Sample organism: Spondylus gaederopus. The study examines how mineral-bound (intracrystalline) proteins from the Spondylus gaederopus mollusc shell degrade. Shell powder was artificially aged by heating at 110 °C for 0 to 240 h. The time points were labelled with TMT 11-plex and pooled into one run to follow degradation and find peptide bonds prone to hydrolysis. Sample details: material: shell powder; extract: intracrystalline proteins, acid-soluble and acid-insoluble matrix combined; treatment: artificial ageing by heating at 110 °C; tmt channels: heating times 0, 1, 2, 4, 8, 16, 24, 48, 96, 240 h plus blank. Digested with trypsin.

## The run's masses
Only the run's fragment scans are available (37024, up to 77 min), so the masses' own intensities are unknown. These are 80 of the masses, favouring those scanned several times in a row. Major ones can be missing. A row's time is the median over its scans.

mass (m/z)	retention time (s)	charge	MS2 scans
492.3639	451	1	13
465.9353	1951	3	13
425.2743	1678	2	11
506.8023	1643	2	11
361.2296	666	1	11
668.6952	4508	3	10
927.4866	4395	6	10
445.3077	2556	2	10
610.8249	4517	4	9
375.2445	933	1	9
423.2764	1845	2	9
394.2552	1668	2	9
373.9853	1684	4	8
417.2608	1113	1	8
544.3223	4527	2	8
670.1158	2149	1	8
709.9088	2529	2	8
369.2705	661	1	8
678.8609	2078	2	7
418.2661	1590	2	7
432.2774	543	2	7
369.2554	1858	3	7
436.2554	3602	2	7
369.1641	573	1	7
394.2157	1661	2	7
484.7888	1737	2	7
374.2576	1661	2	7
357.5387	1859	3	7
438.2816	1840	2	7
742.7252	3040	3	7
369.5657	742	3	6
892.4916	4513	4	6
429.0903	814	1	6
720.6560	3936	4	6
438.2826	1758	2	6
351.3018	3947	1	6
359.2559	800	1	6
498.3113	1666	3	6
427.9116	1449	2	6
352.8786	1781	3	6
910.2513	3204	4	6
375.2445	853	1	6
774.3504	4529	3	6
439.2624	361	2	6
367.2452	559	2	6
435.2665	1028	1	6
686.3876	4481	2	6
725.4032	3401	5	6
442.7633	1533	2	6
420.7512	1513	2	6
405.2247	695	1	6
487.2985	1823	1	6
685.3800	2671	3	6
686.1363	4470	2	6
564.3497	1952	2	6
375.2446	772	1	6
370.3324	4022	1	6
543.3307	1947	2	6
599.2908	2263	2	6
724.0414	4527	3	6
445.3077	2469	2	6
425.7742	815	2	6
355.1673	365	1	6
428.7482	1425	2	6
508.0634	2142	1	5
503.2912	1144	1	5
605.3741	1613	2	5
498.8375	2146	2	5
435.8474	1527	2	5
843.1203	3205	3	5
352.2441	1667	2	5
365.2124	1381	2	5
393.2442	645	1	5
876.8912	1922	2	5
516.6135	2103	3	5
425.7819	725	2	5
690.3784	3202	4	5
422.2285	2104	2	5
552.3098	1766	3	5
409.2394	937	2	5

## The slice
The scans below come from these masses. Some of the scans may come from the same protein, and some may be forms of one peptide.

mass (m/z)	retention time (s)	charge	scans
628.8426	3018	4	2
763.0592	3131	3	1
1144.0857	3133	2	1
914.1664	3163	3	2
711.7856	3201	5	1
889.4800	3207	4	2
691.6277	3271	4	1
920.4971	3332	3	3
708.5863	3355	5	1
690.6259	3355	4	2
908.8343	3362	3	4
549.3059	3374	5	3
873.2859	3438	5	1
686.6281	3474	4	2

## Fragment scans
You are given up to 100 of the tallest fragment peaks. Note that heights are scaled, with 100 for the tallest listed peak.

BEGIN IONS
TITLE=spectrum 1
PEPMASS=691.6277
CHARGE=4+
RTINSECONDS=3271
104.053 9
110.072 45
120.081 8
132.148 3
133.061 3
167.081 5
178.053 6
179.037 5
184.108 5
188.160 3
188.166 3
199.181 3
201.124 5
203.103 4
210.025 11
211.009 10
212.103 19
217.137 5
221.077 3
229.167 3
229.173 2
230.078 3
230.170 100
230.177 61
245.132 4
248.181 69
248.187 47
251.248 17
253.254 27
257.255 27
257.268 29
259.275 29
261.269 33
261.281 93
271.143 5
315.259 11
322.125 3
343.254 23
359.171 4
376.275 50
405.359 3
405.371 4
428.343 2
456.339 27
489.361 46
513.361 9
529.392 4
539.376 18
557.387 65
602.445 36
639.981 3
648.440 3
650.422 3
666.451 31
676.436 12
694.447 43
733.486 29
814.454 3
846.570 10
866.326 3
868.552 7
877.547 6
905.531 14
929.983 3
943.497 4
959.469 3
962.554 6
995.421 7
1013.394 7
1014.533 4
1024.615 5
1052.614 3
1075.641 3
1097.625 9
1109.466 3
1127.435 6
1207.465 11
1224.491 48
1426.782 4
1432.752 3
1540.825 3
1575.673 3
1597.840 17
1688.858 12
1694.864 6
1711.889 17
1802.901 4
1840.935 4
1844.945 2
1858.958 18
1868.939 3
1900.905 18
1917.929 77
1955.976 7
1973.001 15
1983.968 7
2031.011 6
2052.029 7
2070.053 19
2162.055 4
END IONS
Proposed peptide: [+229.1629]-IITHPNFNGNTLDNDIMLIK[+229.1629] and a sodium ion in place of a proton (+21.982 Da), position not fixed by the fragments (confidence 90%)
Protein: Trypsin (P00761, Sus scrofa), a common contaminant
Fragment matches: 376.275 y(1), 489.361 y(2), 602.445 y(3), 733.486 y(4), 846.570 y(5), 1075.641 y(7), 1426.782 y(10), 1540.825 y(11), 1597.840 y(12), 1711.889 y(13), 1858.958 y(14), 929.983 y(14)^2, 1973.001 y(15), 2070.053 y(16), 343.254 b(1), 456.339 b(2), 557.387 b(3), 694.447 b(4), 1052.614 b(7), 1688.858 b(13), 1802.901 b(14), 1917.929 b(15), 959.469 b(15)^2, 2031.011 b(16), 2162.055 b(17), 1694.864 y(13)-17, 1840.935 y(14)-18, 1955.976 y(15)-17, 2052.029 y(16)-18, 539.376 b(3)-18, 676.436 b(4)-18, 1900.905 b(15)-17, 315.259 a(1), 428.343 a(2), 529.392 a(3), 666.451 a(4), 1024.615 a(7), 184.108 PN-28 internal, 212.103 PN internal, 217.137 IM-28 internal, 230.078 ND internal, 245.132 IM internal, 359.171 PNF internal, 104.053 immonium M, 110.072 immonium H, 120.081 immonium F, 230.170 cleaved tag

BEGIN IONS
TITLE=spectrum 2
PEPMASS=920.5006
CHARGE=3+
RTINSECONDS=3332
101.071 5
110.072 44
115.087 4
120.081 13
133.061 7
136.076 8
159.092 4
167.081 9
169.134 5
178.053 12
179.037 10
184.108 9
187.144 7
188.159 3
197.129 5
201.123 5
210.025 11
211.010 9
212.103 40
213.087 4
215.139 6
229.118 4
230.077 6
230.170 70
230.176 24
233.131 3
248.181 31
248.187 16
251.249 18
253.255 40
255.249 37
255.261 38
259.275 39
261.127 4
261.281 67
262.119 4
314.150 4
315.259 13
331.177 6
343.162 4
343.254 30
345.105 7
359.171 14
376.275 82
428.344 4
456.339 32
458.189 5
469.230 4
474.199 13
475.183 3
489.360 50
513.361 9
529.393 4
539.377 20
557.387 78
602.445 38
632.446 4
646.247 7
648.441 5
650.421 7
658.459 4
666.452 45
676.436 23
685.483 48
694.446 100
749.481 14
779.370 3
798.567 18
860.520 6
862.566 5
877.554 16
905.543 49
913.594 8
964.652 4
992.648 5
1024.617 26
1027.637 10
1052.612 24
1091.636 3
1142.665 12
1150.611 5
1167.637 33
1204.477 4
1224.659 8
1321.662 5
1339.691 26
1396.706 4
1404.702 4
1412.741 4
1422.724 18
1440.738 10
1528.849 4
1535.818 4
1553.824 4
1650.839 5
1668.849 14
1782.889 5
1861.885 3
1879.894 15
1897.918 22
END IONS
Compared with scan 1, the neutral mass is about 4.00 Da lighter. Shared peaks include scan 1's b(1), b(2), b(3), b(4), b(7), y(1), y(2) and y(3).
Proposed peptide: [+229.1629]-IITHPNFN[+0.9840]GN[+0.9840]TLDNDIM[+15.9949]LIK[+229.1629] (confidence 99%)
Protein: Trypsin (P00761, Sus scrofa), a common contaminant
Fragment matches: 376.275 y(1), 489.360 y(2), 602.445 y(3), 749.481 y(4), 862.566 y(5), 1091.636 y(7), 1535.818 y(11), 343.254 b(1), 456.339 b(2), 557.387 b(3), 694.446 b(4), 905.543 b(6), 1052.612 b(7), 1167.637 b(8), 1224.659 b(9), 1339.691 b(10), 1440.738 b(11), 1553.824 b(12), 1668.849 b(13), 1782.889 b(14), 1897.918 b(15), 685.483 y(4)-64, 798.567 y(5)-64, 913.594 y(6)-64, 1027.637 y(7)-64, 1142.665 y(8)-64, 1528.849 y(12)-64, 539.377 b(3)-18, 676.436 b(4)-18, 1150.611 b(8)-17, 1422.724 b(11)-18, 1650.839 b(13)-18, 1879.894 b(15)-18, 315.259 a(1), 428.344 a(2), 529.393 a(3), 666.452 a(4), 1024.617 a(7), 1412.741 a(11), 184.108 PN-28 internal, 187.144 IT-28 internal, 197.129 IT-18 internal, 201.123 LD-28 internal, 212.103 PN internal, 215.139 IT internal, 229.118 LD internal, 230.077 DN internal, 233.131 IM[+15.9949]-28 internal, 261.127 IM[+15.9949] internal, 262.119 NF internal, 343.162 LDN internal, 345.105 DND internal, 359.171 PNF internal, 458.189 LDND internal, 474.199 PNFN[+0.9840] internal, 646.247 PNFN[+0.9840]GN[+0.9840] internal, 110.072 immonium H, 120.081 immonium F, 230.170 cleaved tag

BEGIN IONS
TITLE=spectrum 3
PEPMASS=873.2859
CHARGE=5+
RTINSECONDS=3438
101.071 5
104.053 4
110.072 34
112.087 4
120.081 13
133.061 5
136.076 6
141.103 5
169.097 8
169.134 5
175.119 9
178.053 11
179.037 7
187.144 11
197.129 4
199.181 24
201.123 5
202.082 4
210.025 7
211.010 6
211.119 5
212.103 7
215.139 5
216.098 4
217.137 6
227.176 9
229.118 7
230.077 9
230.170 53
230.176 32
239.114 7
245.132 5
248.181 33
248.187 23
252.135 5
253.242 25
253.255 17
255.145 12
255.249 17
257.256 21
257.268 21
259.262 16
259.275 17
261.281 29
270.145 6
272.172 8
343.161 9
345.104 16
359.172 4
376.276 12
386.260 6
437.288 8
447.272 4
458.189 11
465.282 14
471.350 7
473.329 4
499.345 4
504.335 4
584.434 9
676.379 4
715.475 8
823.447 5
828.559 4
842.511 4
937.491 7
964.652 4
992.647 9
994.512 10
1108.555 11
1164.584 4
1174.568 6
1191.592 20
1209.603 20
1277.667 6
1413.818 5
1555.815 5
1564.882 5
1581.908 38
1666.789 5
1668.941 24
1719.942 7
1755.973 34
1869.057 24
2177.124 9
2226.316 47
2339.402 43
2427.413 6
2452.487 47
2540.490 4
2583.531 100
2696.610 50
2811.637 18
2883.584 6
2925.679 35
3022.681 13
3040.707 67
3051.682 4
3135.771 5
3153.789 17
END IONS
Proposed peptide: IITHPNFNGNTLDNDIMLIK[+229.1629]LSSPATLNSRVATVSLPR (confidence 99%)
Protein: Trypsin (P00761, Sus scrofa), a common contaminant
Fragment matches: 175.119 y(1), 272.172 y(2), 842.511 y(8), 1413.818 y(13), 1581.908 y(15), 1668.941 y(16), 1755.973 y(17), 1869.057 y(18), 2226.316 y(19), 2339.402 y(20), 2452.487 y(21), 2583.531 y(22), 2696.610 y(23), 2811.637 y(24), 2925.679 y(25), 3040.707 y(26), 3153.789 y(27), 227.176 b(2), 465.282 b(4), 676.379 b(6), 823.447 b(7), 937.491 b(8), 994.512 b(9), 1108.555 b(10), 1209.603 b(11), 1666.789 b(15), 255.145 y(2)-17, 1564.882 y(15)-17, 3022.681 y(26)-18, 3135.771 y(27)-18, 447.272 b(4)-18, 1191.592 b(11)-18, 199.181 a(2), 437.288 a(4), 141.103 PA-28 internal, 169.097 PA internal, 187.144 IT-28 internal, 197.129 IT-18 internal, 201.123 LS internal, 202.082 NS internal, 211.119 TH-28 internal, 212.103 PN internal, 215.139 IT internal, 216.098 NT internal, 217.137 IM-28 internal, 229.118 LD internal, 230.077 DN internal, 239.114 TH internal, 245.132 IM internal, 252.135 PAT-18 internal, 270.145 PAT internal, 343.161 LDN internal, 345.104 DND internal, 359.172 PNF internal, 458.189 LDND internal, 471.350 IK[+229.1629] internal, 584.434 LIK[+229.1629] internal, 715.475 MLIK[+229.1629] internal, 104.053 immonium M, 110.072 immonium H, 112.087 immonium R-17, 120.081 immonium F, 230.170 cleaved tag

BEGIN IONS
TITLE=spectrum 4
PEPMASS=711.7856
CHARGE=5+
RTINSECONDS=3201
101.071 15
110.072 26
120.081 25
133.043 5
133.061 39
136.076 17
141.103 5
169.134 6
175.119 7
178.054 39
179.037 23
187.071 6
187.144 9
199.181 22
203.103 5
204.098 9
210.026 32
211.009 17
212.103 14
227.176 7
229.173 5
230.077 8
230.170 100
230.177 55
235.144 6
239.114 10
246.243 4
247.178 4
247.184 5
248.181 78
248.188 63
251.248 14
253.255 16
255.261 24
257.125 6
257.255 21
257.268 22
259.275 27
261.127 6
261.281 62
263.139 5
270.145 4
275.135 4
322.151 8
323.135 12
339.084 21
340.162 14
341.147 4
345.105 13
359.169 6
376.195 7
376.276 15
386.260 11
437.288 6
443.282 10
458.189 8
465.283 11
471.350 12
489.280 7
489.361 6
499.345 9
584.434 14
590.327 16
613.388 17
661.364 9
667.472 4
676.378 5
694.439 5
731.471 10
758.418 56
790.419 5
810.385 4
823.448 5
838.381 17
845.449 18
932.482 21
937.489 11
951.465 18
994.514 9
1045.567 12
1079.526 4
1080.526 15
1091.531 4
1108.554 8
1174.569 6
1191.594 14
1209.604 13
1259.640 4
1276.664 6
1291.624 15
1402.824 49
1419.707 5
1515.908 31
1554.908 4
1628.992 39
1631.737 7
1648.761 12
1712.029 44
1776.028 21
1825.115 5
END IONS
Against scan 3, this peptide measures about 807.50 Da lighter. The peaks in common include that scan's b(4), b(6), b(7), b(8), b(9), b(10), b(11) and y(1). Shifted by that mass: that scan's y(22) to 1776.028 (y(14) here).
Proposed peptide: IITHPNFNGNTLDNDIM[+15.9949]LIK[+229.1629]LSSPATLNSR (confidence 99%)
Protein: Trypsin (P00761, Sus scrofa), a common contaminant
Fragment matches: 175.119 y(1), 376.195 y(3), 489.280 y(4), 590.327 y(5), 661.364 y(6), 758.418 y(7), 845.449 y(8), 932.482 y(9), 1045.567 y(10), 1402.824 y(11), 1515.908 y(12), 1628.992 y(13), 1776.028 y(14), 227.176 b(2), 465.283 b(4), 676.378 b(6), 823.448 b(7), 937.489 b(8), 994.514 b(9), 1108.554 b(10), 1209.604 b(11), 359.169 y(3)-17, 1712.029 y(14)-64, 1825.115 y(15)-64, 1091.531 b(10)-17, 1191.594 b(11)-18, 1419.707 b(13)-18, 1648.761 b(15)-18, 199.181 a(2), 437.288 a(4), 270.145 PAT internal, 345.105 DND internal, 458.189 LDND internal, 584.434 LIK[+229.1629] internal, 731.471 M[+15.9949]LIK[+229.1629] internal, 110.072 immonium H, 120.081 immonium F, 230.170 cleaved tag

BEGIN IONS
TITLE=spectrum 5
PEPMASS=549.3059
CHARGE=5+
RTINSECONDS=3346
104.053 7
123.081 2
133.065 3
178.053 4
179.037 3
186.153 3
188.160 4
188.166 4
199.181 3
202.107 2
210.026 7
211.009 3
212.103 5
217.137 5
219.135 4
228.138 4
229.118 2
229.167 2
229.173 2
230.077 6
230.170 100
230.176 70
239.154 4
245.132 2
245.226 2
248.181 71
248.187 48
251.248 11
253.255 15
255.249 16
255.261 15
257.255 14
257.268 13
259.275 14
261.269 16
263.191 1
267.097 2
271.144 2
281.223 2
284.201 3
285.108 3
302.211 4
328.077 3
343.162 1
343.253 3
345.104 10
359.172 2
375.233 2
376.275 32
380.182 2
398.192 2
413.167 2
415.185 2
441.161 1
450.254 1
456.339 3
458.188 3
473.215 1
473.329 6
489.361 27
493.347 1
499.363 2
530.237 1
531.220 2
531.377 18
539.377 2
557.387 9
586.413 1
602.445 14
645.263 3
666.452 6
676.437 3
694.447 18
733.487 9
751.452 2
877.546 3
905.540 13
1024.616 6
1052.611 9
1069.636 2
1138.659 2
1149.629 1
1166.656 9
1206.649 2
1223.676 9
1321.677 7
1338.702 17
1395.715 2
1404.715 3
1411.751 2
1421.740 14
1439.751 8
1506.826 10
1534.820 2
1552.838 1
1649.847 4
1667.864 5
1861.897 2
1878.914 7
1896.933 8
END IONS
Against scan 2, this peptide measures about 16.99 Da lighter. Recurring here: scan 2's b(2), b(3), b(4), b(6), b(7), y(1), y(2) and y(3).
Proposed peptide: [+229.1629]-IITHPNFNGN[+0.9840]TLDNDIMLIK[+229.1629] (confidence 98%)
Protein: Trypsin (P00761, Sus scrofa), a common contaminant
Fragment matches: 376.275 y(1), 489.361 y(2), 602.445 y(3), 733.487 y(4), 343.253 b(1), 456.339 b(2), 557.387 b(3), 694.447 b(4), 905.540 b(6), 1052.611 b(7), 1166.656 b(8), 1223.676 b(9), 1338.702 b(10), 1439.751 b(11), 1552.838 b(12), 1667.864 b(13), 1896.933 b(15), 539.377 b(3)-18, 676.437 b(4)-18, 1149.629 b(8)-17, 1206.649 b(9)-17, 1321.677 b(10)-17, 1421.740 b(11)-18, 1534.820 b(12)-18, 1649.847 b(13)-18, 1878.914 b(15)-18, 666.452 a(4), 877.546 a(6), 1024.616 a(7), 1138.659 a(8), 1411.751 a(11), 343.162 LDN internal, 345.104 DND internal, 359.172 PNF internal, 458.188 LDND internal, 473.215 PNFN internal, 530.237 PNFNG internal, 645.263 PNFNGN[+0.9840] internal, 104.053 immonium M, 230.170 cleaved tag

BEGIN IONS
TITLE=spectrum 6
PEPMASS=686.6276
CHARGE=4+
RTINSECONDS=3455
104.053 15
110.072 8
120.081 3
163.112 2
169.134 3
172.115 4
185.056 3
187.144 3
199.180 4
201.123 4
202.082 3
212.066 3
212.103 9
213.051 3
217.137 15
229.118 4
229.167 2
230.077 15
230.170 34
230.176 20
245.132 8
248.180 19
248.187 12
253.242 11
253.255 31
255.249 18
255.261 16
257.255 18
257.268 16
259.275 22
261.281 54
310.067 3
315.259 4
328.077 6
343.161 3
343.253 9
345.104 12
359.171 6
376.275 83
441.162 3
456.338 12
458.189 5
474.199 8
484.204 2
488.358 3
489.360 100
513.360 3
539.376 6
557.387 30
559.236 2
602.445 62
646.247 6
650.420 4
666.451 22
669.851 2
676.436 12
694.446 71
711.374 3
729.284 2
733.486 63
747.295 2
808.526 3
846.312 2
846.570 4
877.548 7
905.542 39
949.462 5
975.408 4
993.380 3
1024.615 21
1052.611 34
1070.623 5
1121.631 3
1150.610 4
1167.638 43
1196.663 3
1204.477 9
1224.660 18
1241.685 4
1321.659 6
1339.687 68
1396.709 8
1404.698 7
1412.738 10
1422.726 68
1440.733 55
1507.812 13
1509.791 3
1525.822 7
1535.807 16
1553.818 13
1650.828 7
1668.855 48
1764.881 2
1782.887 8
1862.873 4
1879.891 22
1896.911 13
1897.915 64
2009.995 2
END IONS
Compared with scan 5, the neutral mass is about 0.99 Da heavier. Shared peaks include scan 5's b(3), b(4), b(6), b(7), y(1), y(2), y(3) and y(4). Moved by the same mass: that scan's b(8) to 1167.638, b(9) to 1224.660, b(10) to 1339.687, b(11) to 1440.733, b(12) to 1553.818.
Proposed peptide: [+229.1629]-IITHPNFN[+0.9840]GN[+0.9840]TLDNDIMLIK[+229.1629] (confidence 98%)
Protein: Trypsin (P00761, Sus scrofa), a common contaminant
Fragment matches: 376.275 y(1), 489.360 y(2), 602.445 y(3), 733.486 y(4), 846.570 y(5), 343.253 b(1), 456.338 b(2), 557.387 b(3), 694.446 b(4), 905.542 b(6), 1052.611 b(7), 1167.638 b(8), 1224.660 b(9), 1339.687 b(10), 1440.733 b(11), 1553.818 b(12), 1668.855 b(13), 1782.887 b(14), 1897.915 b(15), 949.462 b(15)^2, 539.376 b(3)-18, 676.436 b(4)-18, 1150.610 b(8)-17, 1422.726 b(11)-18, 1535.807 b(12)-18, 1650.828 b(13)-18, 1764.881 b(14)-18, 1879.891 b(15)-18, 315.259 a(1), 666.451 a(4), 877.548 a(6), 1024.615 a(7), 1196.663 a(9), 1412.738 a(11), 1525.822 a(12), 201.123 LD-28 internal, 202.082 DN-28 internal, 212.103 PN internal, 217.137 IM-28 internal, 229.118 LD internal, 230.077 DN internal, 245.132 IM internal, 343.161 LDN internal, 345.104 DND internal, 359.171 PNF internal, 458.189 LDND internal, 474.199 PNFN[+0.9840] internal, 646.247 PNFN[+0.9840]GN[+0.9840] internal, 104.053 immonium M, 110.072 immonium H, 120.081 immonium F, 230.170 cleaved tag

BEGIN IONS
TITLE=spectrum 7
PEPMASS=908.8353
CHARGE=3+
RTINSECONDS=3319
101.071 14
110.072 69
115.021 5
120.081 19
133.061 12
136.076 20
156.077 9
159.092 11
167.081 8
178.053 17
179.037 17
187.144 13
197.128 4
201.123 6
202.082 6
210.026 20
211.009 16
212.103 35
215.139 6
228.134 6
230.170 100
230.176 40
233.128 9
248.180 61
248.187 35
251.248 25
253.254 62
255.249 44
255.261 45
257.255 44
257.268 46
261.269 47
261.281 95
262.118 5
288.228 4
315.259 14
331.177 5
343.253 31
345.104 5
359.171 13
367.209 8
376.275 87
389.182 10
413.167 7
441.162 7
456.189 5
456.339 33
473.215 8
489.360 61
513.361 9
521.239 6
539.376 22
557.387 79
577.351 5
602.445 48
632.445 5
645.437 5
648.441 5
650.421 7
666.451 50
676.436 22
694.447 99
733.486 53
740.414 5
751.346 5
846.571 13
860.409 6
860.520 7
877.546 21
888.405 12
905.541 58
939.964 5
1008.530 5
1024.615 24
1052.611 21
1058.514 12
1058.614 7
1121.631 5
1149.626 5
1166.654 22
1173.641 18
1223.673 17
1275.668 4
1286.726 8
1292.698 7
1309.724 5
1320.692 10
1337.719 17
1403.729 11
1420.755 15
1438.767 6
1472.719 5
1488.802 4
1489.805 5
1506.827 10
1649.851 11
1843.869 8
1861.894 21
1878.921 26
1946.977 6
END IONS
Against scan 5, this peptide measures about 18.01 Da lighter. The peaks in common include scan 5's b(6), b(7), b(8), b(9), y(1), y(2), y(3) and y(4). Moved by the same mass: that scan's b(15) to 1878.921.
Proposed peptide: [+229.1629]-IITHPNFNGNTLDN[-17.0265]DIMLIK[+229.1629] (confidence 70%)
Protein: Trypsin (P00761, Sus scrofa), a common contaminant, if the peptide is right
Fragment matches: 376.275 y(1), 489.360 y(2), 602.445 y(3), 733.486 y(4), 846.571 y(5), 1058.614 y(7), 1173.641 y(8), 1286.726 y(9), 343.253 b(1), 456.339 b(2), 557.387 b(3), 694.447 b(4), 905.541 b(6), 1052.611 b(7), 1166.654 b(8), 1223.673 b(9), 1337.719 b(10), 1438.767 b(11), 1878.921 b(15), 939.964 b(15)^2, 539.376 b(3)-18, 676.436 b(4)-18, 1149.626 b(8)-17, 1320.692 b(10)-17, 1420.755 b(11)-18, 1649.851 b(13)-17, 1861.894 b(15)-17, 315.259 a(1), 666.451 a(4), 877.546 a(6), 1024.615 a(7), 1309.724 a(10), 187.144 IT-28 internal, 197.128 IT-18 internal, 212.103 PN internal, 215.139 IT internal, 262.118 NF internal, 359.171 PNF internal, 441.162 LDN[-17.0265]D internal, 473.215 PNFN internal, 110.072 immonium H, 120.081 immonium F, 230.170 cleaved tag

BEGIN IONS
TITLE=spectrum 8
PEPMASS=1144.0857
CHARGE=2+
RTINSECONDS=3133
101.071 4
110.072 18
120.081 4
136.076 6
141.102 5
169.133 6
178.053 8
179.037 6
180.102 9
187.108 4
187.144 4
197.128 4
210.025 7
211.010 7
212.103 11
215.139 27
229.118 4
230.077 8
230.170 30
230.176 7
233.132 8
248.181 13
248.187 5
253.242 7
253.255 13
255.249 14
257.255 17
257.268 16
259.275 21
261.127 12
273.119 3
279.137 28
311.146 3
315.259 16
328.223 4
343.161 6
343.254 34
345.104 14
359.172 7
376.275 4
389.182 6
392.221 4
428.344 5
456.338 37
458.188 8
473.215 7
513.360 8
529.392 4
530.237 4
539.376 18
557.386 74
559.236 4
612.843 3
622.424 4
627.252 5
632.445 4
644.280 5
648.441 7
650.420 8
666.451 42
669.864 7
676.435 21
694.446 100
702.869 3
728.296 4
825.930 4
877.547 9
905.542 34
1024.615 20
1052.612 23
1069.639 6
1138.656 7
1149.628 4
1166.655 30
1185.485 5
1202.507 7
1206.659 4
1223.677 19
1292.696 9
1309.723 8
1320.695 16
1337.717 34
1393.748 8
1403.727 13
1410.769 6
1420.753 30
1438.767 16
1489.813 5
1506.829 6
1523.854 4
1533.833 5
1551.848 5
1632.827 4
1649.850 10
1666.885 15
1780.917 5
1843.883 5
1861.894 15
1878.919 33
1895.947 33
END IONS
Against scan 2, this peptide measures about 472.32 Da lighter. Shared peaks include scan 2's b(1), b(2), b(3), b(4), b(6) and b(7).
Proposed peptide: [+229.1629]-IITHPNFNGNTLDNDIM[+15.9949]L (confidence 99%)
Protein: Trypsin (P00761, Sus scrofa), a common contaminant
Fragment matches: 279.137 y(2), 392.221 y(3), 343.254 b(1), 456.338 b(2), 557.386 b(3), 694.446 b(4), 905.542 b(6), 1052.612 b(7), 1166.655 b(8), 1223.677 b(9), 1337.717 b(10), 1438.767 b(11), 1551.848 b(12), 1666.885 b(13), 1780.917 b(14), 1895.947 b(15), 215.139 y(2)-64, 261.127 y(2)-18, 328.223 y(3)-64, 539.376 b(3)-18, 676.435 b(4)-18, 1149.628 b(8)-17, 1320.695 b(10)-17, 1420.753 b(11)-18, 1533.833 b(12)-18, 1649.850 b(13)-17, 1878.919 b(15)-17, 315.259 a(1), 428.344 a(2), 529.392 a(3), 666.451 a(4), 877.547 a(6), 1024.615 a(7), 1138.656 a(8), 1309.723 a(10), 1410.769 a(11), 1523.854 a(12), 212.103 PN internal, 229.118 LD internal, 230.077 DN internal, 273.119 GNT internal, 343.161 LDN internal, 345.104 DND internal, 359.172 PNF internal, 458.188 LDND internal, 473.215 PNFN internal, 530.237 PNFNG internal, 644.280 PNFNGN internal, 110.072 immonium H, 120.081 immonium F, 230.170 cleaved tag

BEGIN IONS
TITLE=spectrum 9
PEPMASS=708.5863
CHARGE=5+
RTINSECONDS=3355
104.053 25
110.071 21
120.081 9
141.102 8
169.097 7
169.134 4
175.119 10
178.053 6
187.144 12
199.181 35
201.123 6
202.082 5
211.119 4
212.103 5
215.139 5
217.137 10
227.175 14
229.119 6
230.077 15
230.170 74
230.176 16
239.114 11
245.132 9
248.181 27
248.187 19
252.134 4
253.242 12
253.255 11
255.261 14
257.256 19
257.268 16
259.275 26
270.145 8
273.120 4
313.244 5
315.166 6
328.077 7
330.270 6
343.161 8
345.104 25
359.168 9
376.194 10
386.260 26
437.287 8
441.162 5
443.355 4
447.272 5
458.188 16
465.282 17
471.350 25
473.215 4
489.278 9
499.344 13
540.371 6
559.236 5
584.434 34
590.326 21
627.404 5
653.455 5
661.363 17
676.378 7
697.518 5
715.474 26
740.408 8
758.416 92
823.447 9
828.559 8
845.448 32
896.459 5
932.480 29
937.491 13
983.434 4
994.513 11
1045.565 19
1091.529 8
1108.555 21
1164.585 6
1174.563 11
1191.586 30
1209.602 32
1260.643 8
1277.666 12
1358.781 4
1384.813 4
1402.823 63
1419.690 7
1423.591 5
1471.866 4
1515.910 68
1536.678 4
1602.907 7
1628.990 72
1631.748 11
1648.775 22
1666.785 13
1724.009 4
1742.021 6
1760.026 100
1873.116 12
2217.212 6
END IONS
Relative to scan 4, the neutral mass is about 16.00 Da lighter. Recurring here: that scan's y(6), y(7), y(8), y(9), y(10), y(11), y(12) and y(13). Shifted by that mass: that scan's y(14) to 1760.026.
Proposed peptide: IITHPNFNGNTLDNDIMLIK[+229.1629]LSSPATLNSR (confidence 99%)
Protein: Trypsin (P00761, Sus scrofa), a common contaminant
Fragment matches: 175.119 y(1), 376.194 y(3), 489.278 y(4), 590.326 y(5), 661.363 y(6), 758.416 y(7), 845.448 y(8), 932.480 y(9), 1045.565 y(10), 1402.823 y(11), 1515.910 y(12), 1628.990 y(13), 1760.026 y(14), 1873.116 y(15), 2217.212 y(18), 227.175 b(2), 465.282 b(4), 676.378 b(6), 823.447 b(7), 937.491 b(8), 994.513 b(9), 1108.555 b(10), 1209.602 b(11), 1666.785 b(15), 359.168 y(3)-17, 740.408 y(7)-18, 1384.813 y(11)-18, 1742.021 y(14)-18, 447.272 b(4)-18, 1091.529 b(10)-17, 1191.586 b(11)-18, 1419.690 b(13)-18, 1648.775 b(15)-18, 199.181 a(2), 437.287 a(4), 141.102 PA-28 internal, 169.097 PA internal, 187.144 IT-28 internal, 201.123 LS internal, 202.082 NS internal, 211.119 TH-28 internal, 212.103 PN internal, 215.139 IT internal, 217.137 IM-28 internal, 229.119 LD internal, 230.077 DN internal, 239.114 TH internal, 245.132 IM internal, 252.134 PAT-18 internal, 270.145 PAT internal, 273.120 GNT internal, 315.166 LNS internal, 343.161 LDN internal, 345.104 DND internal, 443.355 IK[+229.1629]-28 internal, 458.188 LDND internal, 471.350 IK[+229.1629] internal, 473.215 PNFN internal, 584.434 LIK[+229.1629] internal, 697.518 LIK[+229.1629]L internal, 715.474 MLIK[+229.1629] internal, 104.053 immonium M, 110.071 immonium H, 120.081 immonium F, 230.170 cleaved tag

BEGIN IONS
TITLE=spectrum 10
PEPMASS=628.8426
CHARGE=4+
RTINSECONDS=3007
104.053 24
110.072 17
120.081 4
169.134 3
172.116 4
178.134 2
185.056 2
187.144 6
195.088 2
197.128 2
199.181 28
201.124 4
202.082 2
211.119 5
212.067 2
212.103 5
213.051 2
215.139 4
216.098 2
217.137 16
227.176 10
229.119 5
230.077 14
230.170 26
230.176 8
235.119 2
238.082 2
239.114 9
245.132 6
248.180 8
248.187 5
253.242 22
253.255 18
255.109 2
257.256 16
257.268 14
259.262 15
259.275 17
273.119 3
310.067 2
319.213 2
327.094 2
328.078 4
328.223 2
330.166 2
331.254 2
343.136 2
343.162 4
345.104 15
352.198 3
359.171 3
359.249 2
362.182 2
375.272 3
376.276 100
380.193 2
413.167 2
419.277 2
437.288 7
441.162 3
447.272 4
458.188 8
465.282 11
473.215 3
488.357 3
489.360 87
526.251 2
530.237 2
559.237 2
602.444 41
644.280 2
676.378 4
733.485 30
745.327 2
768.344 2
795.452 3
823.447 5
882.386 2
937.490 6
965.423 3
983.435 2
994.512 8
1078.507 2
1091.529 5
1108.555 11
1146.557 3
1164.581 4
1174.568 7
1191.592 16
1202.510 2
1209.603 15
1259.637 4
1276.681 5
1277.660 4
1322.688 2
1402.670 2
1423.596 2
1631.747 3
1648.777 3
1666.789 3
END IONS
Against scan 5, the neutral mass is about 230.15 Da lighter. Recurring here: scan 5's y(1), y(2), y(3) and y(4). Moved by the same mass: scan 5's b(10) to 1108.555, b(11) to 1209.603, b(12) to 1322.688, b(15) to 1666.789.
Proposed peptide: IITHPNFNGNTLDNDIMLIK[+229.1629] (confidence 99%)
Protein: Trypsin (P00761, Sus scrofa), a common contaminant
Fragment matches: 376.276 y(1), 489.360 y(2), 602.444 y(3), 733.485 y(4), 227.176 b(2), 328.223 b(3), 465.282 b(4), 676.378 b(6), 823.447 b(7), 937.490 b(8), 994.512 b(9), 1108.555 b(10), 1209.603 b(11), 1322.688 b(12), 1666.789 b(15), 359.249 y(1)-17, 447.272 b(4)-18, 1091.529 b(10)-17, 1191.592 b(11)-18, 1648.777 b(15)-18, 199.181 a(2), 437.288 a(4), 795.452 a(7), 187.144 IT-28 internal, 197.128 IT-18 internal, 201.124 LD-28 internal, 202.082 DN-28 internal, 211.119 TH-28 internal, 212.103 PN internal, 215.139 IT internal, 216.098 NT internal, 217.137 IM-28 internal, 229.119 LD internal, 230.077 DN internal, 235.119 HP internal, 239.114 TH internal, 245.132 IM internal, 255.109 GNT-18 internal, 273.119 GNT internal, 330.166 TLD internal, 343.162 LDN internal, 345.104 DND internal, 352.198 ITH internal, 359.171 PNF internal, 458.188 LDND internal, 473.215 PNFN internal, 530.237 PNFNG internal, 644.280 PNFNGN internal, 104.053 immonium M, 110.072 immonium H, 120.081 immonium F, 230.170 cleaved tag

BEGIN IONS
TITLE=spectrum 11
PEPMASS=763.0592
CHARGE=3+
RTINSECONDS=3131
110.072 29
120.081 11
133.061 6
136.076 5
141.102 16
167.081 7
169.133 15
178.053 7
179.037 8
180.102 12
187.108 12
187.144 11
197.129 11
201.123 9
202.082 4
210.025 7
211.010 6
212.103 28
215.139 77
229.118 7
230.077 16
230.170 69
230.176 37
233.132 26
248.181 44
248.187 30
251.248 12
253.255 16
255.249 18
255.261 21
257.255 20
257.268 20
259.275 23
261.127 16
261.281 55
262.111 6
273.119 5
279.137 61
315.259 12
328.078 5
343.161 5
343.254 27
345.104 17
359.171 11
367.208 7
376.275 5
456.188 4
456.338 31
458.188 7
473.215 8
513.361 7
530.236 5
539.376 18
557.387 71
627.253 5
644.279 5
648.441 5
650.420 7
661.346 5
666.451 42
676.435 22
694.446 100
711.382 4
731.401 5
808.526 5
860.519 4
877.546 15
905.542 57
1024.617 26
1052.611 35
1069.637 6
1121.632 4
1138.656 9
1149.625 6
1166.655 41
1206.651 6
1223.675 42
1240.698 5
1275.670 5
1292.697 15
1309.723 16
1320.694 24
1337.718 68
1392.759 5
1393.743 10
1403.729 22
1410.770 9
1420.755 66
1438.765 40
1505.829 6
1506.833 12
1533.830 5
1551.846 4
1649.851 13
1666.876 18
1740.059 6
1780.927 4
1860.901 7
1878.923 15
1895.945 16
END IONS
The same neutral mass as scan 8, in a different charge state and at about the same time. Recurring here: scan 8's b(9), b(10), b(11), b(12), b(13), b(14), b(15) and y(2).
Proposed peptide: [+229.1629]-IITHPNFNGNTLDNDIM[+15.9949]L (confidence 99%)
Protein: Trypsin (P00761, Sus scrofa), a common contaminant
Fragment matches: 279.137 y(2), 343.254 b(1), 456.338 b(2), 557.387 b(3), 694.446 b(4), 905.542 b(6), 1052.611 b(7), 1166.655 b(8), 1223.675 b(9), 1337.718 b(10), 1438.765 b(11), 1551.846 b(12), 1666.876 b(13), 1780.927 b(14), 1895.945 b(15), 215.139 y(2)-64, 261.127 y(2)-18, 539.376 b(3)-18, 676.435 b(4)-18, 1149.625 b(8)-17, 1206.651 b(9)-17, 1320.694 b(10)-17, 1420.755 b(11)-18, 1533.830 b(12)-18, 1649.851 b(13)-17, 1878.923 b(15)-17, 315.259 a(1), 666.451 a(4), 877.546 a(6), 1024.617 a(7), 1138.656 a(8), 1309.723 a(10), 1410.770 a(11), 201.123 LD-28 internal, 202.082 DN-28 internal, 212.103 PN internal, 229.118 LD internal, 230.077 DN internal, 273.119 GNT internal, 343.161 LDN internal, 345.104 DND internal, 359.171 PNF internal, 458.188 LDND internal, 473.215 PNFN internal, 530.236 PNFNG internal, 644.279 PNFNGN internal, 110.072 immonium H, 120.081 immonium F, 230.170 cleaved tag

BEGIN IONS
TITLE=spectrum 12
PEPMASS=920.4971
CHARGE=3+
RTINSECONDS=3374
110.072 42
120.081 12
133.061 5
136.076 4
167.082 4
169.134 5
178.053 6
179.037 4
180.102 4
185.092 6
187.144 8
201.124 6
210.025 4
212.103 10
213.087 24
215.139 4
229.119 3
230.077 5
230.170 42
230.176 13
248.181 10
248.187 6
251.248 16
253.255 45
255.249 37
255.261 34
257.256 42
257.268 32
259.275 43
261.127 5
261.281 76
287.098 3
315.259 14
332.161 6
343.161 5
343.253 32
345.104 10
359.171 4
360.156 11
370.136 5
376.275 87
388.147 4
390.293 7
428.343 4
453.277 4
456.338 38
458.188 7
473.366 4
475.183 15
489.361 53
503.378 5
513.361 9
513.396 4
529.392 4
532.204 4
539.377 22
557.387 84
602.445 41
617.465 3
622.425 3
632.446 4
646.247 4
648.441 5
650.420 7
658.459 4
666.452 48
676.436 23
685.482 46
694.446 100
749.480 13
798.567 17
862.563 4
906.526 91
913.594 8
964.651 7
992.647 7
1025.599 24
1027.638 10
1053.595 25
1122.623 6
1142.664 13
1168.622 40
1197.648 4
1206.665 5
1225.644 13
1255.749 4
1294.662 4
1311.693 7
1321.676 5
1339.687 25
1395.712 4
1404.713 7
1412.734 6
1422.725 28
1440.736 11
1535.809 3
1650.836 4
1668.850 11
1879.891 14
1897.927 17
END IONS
Same precursor as scan 2. A modification may sit on another residue here, which would move the fragments between the two sites. Shared peaks include scan 2's b(11), b(13), b(15), y(1), y(2), y(3), y(4) and y(5).
Proposed peptide: [+229.1629]-IITHPN[+0.9840]FN[+0.9840]GNTLDNDIM[+15.9949]LIK[+229.1629] (confidence 98%)
Protein: Trypsin (P00761, Sus scrofa), a common contaminant
Fragment matches: 376.275 y(1), 489.361 y(2), 602.445 y(3), 749.480 y(4), 862.563 y(5), 1206.665 y(8), 343.253 b(1), 456.338 b(2), 557.387 b(3), 694.446 b(4), 906.526 b(6), 1053.595 b(7), 1168.622 b(8), 1225.644 b(9), 1339.687 b(10), 1440.736 b(11), 1668.850 b(13), 1897.927 b(15), 685.482 y(4)-64, 798.567 y(5)-64, 913.594 y(6)-64, 1027.638 y(7)-64, 1142.664 y(8)-64, 1255.749 y(9)-64, 539.377 b(3)-18, 676.436 b(4)-18, 1321.676 b(10)-18, 1422.725 b(11)-18, 1535.809 b(12)-18, 1650.836 b(13)-18, 1879.891 b(15)-18, 315.259 a(1), 428.343 a(2), 529.392 a(3), 666.452 a(4), 1025.599 a(7), 1197.648 a(9), 1311.693 a(10), 1412.734 a(11), 185.092 PN[+0.9840]-28 internal, 187.144 IT-28 internal, 201.124 LD-28 internal, 213.087 PN[+0.9840] internal, 215.139 IT internal, 229.119 LD internal, 230.077 DN internal, 261.127 IM[+15.9949] internal, 287.098 N[+0.9840]GN internal, 343.161 LDN internal, 345.104 DND internal, 360.156 PN[+0.9840]F internal, 388.147 N[+0.9840]GNT internal, 458.188 LDND internal, 475.183 PN[+0.9840]FN[+0.9840] internal, 532.204 PN[+0.9840]FN[+0.9840]G internal, 646.247 PN[+0.9840]FN[+0.9840]GN internal, 110.072 immonium H, 120.081 immonium F, 230.170 cleaved tag

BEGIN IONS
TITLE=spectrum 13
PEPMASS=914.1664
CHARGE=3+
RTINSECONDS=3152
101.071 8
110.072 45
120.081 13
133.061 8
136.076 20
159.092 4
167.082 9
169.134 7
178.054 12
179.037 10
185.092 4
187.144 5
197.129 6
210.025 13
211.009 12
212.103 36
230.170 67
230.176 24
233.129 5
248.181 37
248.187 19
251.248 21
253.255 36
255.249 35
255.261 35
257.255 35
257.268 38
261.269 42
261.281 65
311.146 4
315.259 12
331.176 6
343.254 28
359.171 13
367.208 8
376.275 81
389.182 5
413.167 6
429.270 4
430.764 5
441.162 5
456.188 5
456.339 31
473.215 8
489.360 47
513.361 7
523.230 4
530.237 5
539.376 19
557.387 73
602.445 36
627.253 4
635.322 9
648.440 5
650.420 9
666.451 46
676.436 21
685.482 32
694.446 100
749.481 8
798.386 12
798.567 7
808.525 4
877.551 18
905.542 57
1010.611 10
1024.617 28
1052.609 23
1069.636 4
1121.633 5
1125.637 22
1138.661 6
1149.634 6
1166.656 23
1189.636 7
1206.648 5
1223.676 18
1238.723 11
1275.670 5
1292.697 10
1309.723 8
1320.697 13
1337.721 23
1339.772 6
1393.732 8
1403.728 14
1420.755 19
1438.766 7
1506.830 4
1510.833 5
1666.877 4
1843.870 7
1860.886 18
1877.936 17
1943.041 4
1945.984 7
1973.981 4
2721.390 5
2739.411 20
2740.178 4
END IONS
Against scan 12, this peptide measures about 18.99 Da lighter. The peaks in common include scan 12's b(1), b(2), b(3), b(4), y(1), y(2), y(3) and y(4).
Proposed peptide: [+229.1629]-IITHPNFNGNTLDN[-17.0265]DIM[+15.9949]LIK[+229.1629] (confidence 70%)
Protein: Trypsin (P00761, Sus scrofa), a common contaminant, if the peptide is right
Fragment matches: 376.275 y(1), 489.360 y(2), 602.445 y(3), 749.481 y(4), 1189.636 y(8), 343.254 b(1), 456.339 b(2), 557.387 b(3), 694.446 b(4), 905.542 b(6), 1052.609 b(7), 1166.656 b(8), 1223.676 b(9), 1337.721 b(10), 1438.766 b(11), 1666.877 b(13), 685.482 y(4)-64, 798.567 y(5)-64, 1010.611 y(7)-64, 1125.637 y(8)-64, 1238.723 y(9)-64, 1339.772 y(10)-64, 1510.833 y(12)-64, 539.376 b(3)-18, 676.436 b(4)-18, 1149.634 b(8)-17, 1206.648 b(9)-17, 1320.697 b(10)-17, 1420.755 b(11)-18, 1973.981 b(16)-18, 315.259 a(1), 666.451 a(4), 877.551 a(6), 1024.617 a(7), 1138.661 a(8), 1309.723 a(10), 212.103 PN internal, 359.171 PNF internal, 441.162 LDN[-17.0265]D internal, 473.215 PNFN internal, 530.237 PNFNG internal, 110.072 immonium H, 120.081 immonium F, 230.170 cleaved tag

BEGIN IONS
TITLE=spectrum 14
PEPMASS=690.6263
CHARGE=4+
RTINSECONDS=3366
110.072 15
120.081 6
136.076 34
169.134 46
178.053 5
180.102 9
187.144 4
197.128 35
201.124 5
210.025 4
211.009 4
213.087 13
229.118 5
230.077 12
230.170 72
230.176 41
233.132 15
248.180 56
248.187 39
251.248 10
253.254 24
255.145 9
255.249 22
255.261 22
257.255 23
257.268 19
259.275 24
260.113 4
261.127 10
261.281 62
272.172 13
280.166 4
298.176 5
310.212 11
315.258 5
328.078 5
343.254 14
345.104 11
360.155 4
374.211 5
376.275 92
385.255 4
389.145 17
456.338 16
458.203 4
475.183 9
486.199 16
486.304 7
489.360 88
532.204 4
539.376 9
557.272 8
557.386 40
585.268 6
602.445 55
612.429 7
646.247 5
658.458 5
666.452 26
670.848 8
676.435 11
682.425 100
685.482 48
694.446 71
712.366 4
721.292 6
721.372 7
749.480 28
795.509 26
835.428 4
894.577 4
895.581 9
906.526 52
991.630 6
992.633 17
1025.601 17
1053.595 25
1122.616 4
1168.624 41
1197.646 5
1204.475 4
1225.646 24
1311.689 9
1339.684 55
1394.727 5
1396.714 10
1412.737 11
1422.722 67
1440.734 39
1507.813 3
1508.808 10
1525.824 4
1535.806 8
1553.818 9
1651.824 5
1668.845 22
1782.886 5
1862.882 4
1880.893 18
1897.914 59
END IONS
The same neutral mass as scan 2, at another charge. A modification may sit on another residue here, which would move the fragments between the two sites. The peaks in common include scan 2's b(12), b(13), b(14), b(15), y(1), y(2), y(3) and y(4).
Proposed peptide: [+229.1629]-IITHPN[+0.9840]FN[+0.9840]GNTLDNDIM[+15.9949]LIK[+229.1629] (confidence 98%)
Protein: Trypsin (P00761, Sus scrofa), a common contaminant
Fragment matches: 376.275 y(1), 489.360 y(2), 602.445 y(3), 749.480 y(4), 343.254 b(1), 456.338 b(2), 557.386 b(3), 694.446 b(4), 906.526 b(6), 1053.595 b(7), 1168.624 b(8), 1225.646 b(9), 1339.684 b(10), 1440.734 b(11), 1553.818 b(12), 1668.845 b(13), 1782.886 b(14), 1897.914 b(15), 685.482 y(4)-64, 539.376 b(3)-18, 676.435 b(4)-18, 1422.722 b(11)-18, 1535.806 b(12)-18, 1651.824 b(13)-17, 1880.893 b(15)-17, 315.258 a(1), 666.452 a(4), 1025.601 a(7), 1197.646 a(9), 1311.689 a(10), 1412.737 a(11), 1525.824 a(12), 201.124 LD-28 internal, 213.087 PN[+0.9840] internal, 229.118 LD internal, 230.077 DN internal, 233.132 IM[+15.9949]-28 internal, 261.127 IM[+15.9949] internal, 345.104 DND internal, 360.155 PN[+0.9840]F internal, 374.211 IM[+15.9949]L internal, 475.183 PN[+0.9840]FN[+0.9840] internal, 532.204 PN[+0.9840]FN[+0.9840]G internal, 646.247 PN[+0.9840]FN[+0.9840]GN internal, 110.072 immonium H, 120.081 immonium F, 230.170 cleaved tag

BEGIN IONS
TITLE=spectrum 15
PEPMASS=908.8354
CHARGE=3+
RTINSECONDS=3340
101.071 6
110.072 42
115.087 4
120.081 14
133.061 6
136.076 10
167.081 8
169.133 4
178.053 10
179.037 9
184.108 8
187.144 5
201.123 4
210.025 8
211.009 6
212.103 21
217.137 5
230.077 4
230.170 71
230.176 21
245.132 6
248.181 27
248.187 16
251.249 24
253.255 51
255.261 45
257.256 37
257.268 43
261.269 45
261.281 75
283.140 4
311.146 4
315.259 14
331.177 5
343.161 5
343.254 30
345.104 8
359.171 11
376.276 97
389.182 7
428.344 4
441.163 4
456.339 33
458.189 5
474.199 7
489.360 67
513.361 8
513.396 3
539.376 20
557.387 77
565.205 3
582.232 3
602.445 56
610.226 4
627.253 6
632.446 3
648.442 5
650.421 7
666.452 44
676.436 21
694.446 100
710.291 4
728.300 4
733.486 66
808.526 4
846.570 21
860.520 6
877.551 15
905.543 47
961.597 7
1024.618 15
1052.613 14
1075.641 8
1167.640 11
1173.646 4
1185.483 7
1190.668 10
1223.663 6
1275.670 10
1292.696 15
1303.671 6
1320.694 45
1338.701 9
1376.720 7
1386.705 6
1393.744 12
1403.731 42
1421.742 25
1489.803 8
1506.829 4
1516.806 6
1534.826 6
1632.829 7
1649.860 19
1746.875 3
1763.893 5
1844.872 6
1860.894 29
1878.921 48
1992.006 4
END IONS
Relative to scan 10, this peptide measures about 212.14 Da heavier. Shared peaks include scan 10's y(1), y(2), y(3) and y(4). Moved by the same mass: that scan's b(10) to 1320.694, b(11) to 1421.742, b(12) to 1534.826, b(15) to 1878.921.
Proposed peptide: [+229.1629]-IITHPNFNGN[-17.0265]TLDNDIMLIK[+229.1629] (confidence 55%); [+229.1629]-IITHPNFN[-17.0265]GNTLDNDIMLIK[+229.1629] (confidence 15%)
Same sequence; the site is what is uncertain.
Protein: Trypsin (P00761, Sus scrofa), a common contaminant, if the peptide is right
Fragment matches under the best match: 376.276 y(1), 489.360 y(2), 602.445 y(3), 733.486 y(4), 846.570 y(5), 961.597 y(6), 1075.641 y(7), 1190.668 y(8), 343.254 b(1), 456.339 b(2), 557.387 b(3), 694.446 b(4), 905.543 b(6), 1052.613 b(7), 1320.694 b(10), 1421.742 b(11), 1534.826 b(12), 1649.860 b(13), 1763.893 b(14), 1878.921 b(15), 1992.006 b(16), 1173.646 y(8)-17, 539.376 b(3)-18, 676.436 b(4)-18, 1303.671 b(10)-17, 1403.731 b(11)-18, 1516.806 b(12)-18, 1632.829 b(13)-17, 1746.875 b(14)-17, 315.259 a(1), 428.344 a(2), 666.452 a(4), 877.551 a(6), 1024.618 a(7), 1292.696 a(10), 1393.744 a(11), 1506.829 a(12), 184.108 PN-28 internal, 212.103 PN internal, 217.137 IM-28 internal, 230.077 DN internal, 245.132 IM internal, 343.161 LDN internal, 345.104 DND internal, 359.171 PNF internal, 458.189 LDND internal, 474.199 NDIM internal, 627.253 PNFNGN[-17.0265] internal, 110.072 immonium H, 120.081 immonium F, 230.170 cleaved tag

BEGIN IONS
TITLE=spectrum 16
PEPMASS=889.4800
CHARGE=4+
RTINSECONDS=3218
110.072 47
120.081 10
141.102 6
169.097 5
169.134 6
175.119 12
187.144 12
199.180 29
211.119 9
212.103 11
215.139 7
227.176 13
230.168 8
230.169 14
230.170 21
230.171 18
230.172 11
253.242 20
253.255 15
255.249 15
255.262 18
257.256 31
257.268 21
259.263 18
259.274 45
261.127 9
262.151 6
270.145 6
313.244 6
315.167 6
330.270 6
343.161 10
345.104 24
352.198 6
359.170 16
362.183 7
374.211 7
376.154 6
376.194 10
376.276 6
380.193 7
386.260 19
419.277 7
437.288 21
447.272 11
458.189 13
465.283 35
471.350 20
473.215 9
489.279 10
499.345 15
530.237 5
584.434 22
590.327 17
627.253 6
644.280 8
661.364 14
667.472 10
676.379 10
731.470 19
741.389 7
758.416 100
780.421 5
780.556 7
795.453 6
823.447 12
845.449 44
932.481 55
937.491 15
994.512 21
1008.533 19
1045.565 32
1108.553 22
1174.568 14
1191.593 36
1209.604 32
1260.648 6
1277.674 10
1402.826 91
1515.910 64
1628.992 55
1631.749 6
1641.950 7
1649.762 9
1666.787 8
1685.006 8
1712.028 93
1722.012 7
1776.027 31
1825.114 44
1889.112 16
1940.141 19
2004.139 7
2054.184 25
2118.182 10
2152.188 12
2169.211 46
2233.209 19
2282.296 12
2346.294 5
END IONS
Same neutral mass as scan 4, in a different charge state and at about the same time. The peaks in common include scan 4's y(7), y(8), y(9), y(10), y(11), y(12), y(13) and y(14).
Proposed peptide: IITHPNFNGNTLDNDIM[+15.9949]LIK[+229.1629]LSSPATLNSR (confidence 99%)
Protein: Trypsin (P00761, Sus scrofa), a common contaminant
Fragment matches: 175.119 y(1), 262.151 y(2), 376.194 y(3), 489.279 y(4), 590.327 y(5), 661.364 y(6), 758.416 y(7), 845.449 y(8), 932.481 y(9), 1045.565 y(10), 1402.826 y(11), 1515.910 y(12), 1628.992 y(13), 1776.027 y(14), 1889.112 y(15), 2004.139 y(16), 2118.182 y(17), 2233.209 y(18), 2346.294 y(19), 227.176 b(2), 465.283 b(4), 676.379 b(6), 823.447 b(7), 937.491 b(8), 994.512 b(9), 1108.553 b(10), 1209.604 b(11), 1666.787 b(15), 359.170 y(3)-17, 741.389 y(7)-17, 1712.028 y(14)-64, 1825.114 y(15)-64, 1940.141 y(16)-64, 2054.184 y(17)-64, 2169.211 y(18)-64, 2282.296 y(19)-64, 447.272 b(4)-18, 1191.593 b(11)-18, 1649.762 b(15)-17, 199.180 a(2), 437.288 a(4), 795.453 a(7), 141.102 PA-28 internal, 169.097 PA internal, 187.144 IT-28 internal, 212.103 PN internal, 215.139 IT internal, 261.127 IM[+15.9949] internal, 270.145 PAT internal, 315.167 LNS internal, 343.161 LDN internal, 345.104 DND internal, 352.198 ITH internal, 374.211 IM[+15.9949]L internal, 376.154 DIM[+15.9949] internal, 458.189 LDND internal, 471.350 IK[+229.1629] internal, 473.215 PNFN internal, 530.237 PNFNG internal, 584.434 LIK[+229.1629] internal, 644.280 PNFNGN internal, 731.470 M[+15.9949]LIK[+229.1629] internal, 110.072 immonium H, 120.081 immonium F, 230.170 cleaved tag

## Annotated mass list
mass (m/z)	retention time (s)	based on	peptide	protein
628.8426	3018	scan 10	IITHPNFNGNTLDNDIMLIK[+229.1629]	Trypsin (P00761) of Sus scrofa, a contaminant
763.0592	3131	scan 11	[+229.1629]-IITHPNFNGNTLDNDIM[+15.9949]L	Trypsin (P00761) of Sus scrofa, a contaminant
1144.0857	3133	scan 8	[+229.1629]-IITHPNFNGNTLDNDIM[+15.9949]L	Trypsin (P00761) of Sus scrofa, a contaminant
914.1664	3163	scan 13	[+229.1629]-IITHPNFNGNTLDN[-17.0265]DIM[+15.9949]LIK[+229.1629] (uncertain)	Trypsin (P00761) of Sus scrofa, a contaminant, if the peptide is right
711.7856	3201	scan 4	IITHPNFNGNTLDNDIM[+15.9949]LIK[+229.1629]LSSPATLNSR	Trypsin (P00761) of Sus scrofa, a contaminant
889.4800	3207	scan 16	IITHPNFNGNTLDNDIM[+15.9949]LIK[+229.1629]LSSPATLNSR	Trypsin (P00761) of Sus scrofa, a contaminant
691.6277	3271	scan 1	[+229.1629]-IITHPNFNGNTLDNDIMLIK[+229.1629] with a sodium ion in place of a proton (+21.982 Da) (unlocalised)	Trypsin (P00761) of Sus scrofa, a contaminant
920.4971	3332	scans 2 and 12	[+229.1629]-IITHPNFN[+0.9840]GN[+0.9840]TLDNDIM[+15.9949]LIK[+229.1629]	Trypsin (P00761) of Sus scrofa, a contaminant
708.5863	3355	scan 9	IITHPNFNGNTLDNDIMLIK[+229.1629]LSSPATLNSR	Trypsin (P00761) of Sus scrofa, a contaminant
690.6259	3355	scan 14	[+229.1629]-IITHPN[+0.9840]FN[+0.9840]GNTLDNDIM[+15.9949]LIK[+229.1629]	Trypsin (P00761) of Sus scrofa, a contaminant
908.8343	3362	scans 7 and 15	[+229.1629]-IITHPNFNGNTLDN[-17.0265]DIMLIK[+229.1629] (uncertain)	Trypsin (P00761) of Sus scrofa, a contaminant, if the peptide is right
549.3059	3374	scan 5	[+229.1629]-IITHPNFNGN[+0.9840]TLDNDIMLIK[+229.1629]	Trypsin (P00761) of Sus scrofa, a contaminant
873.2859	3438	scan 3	IITHPNFNGNTLDNDIMLIK[+229.1629]LSSPATLNSRVATVSLPR	Trypsin (P00761) of Sus scrofa, a contaminant
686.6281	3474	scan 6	[+229.1629]-IITHPNFN[+0.9840]GN[+0.9840]TLDNDIMLIK[+229.1629]	Trypsin (P00761) of Sus scrofa, a contaminant

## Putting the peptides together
- Scans 1, 2, 3, 4, 5, 6, 8, 9, 10, 11, 12, 14 and 16: 4 peptides of Trypsin (P00761, Sus scrofa), a common contaminant. These scans cover residues 78-115 of its 231 residues. Scans 7, 13 and 15 may belong here too.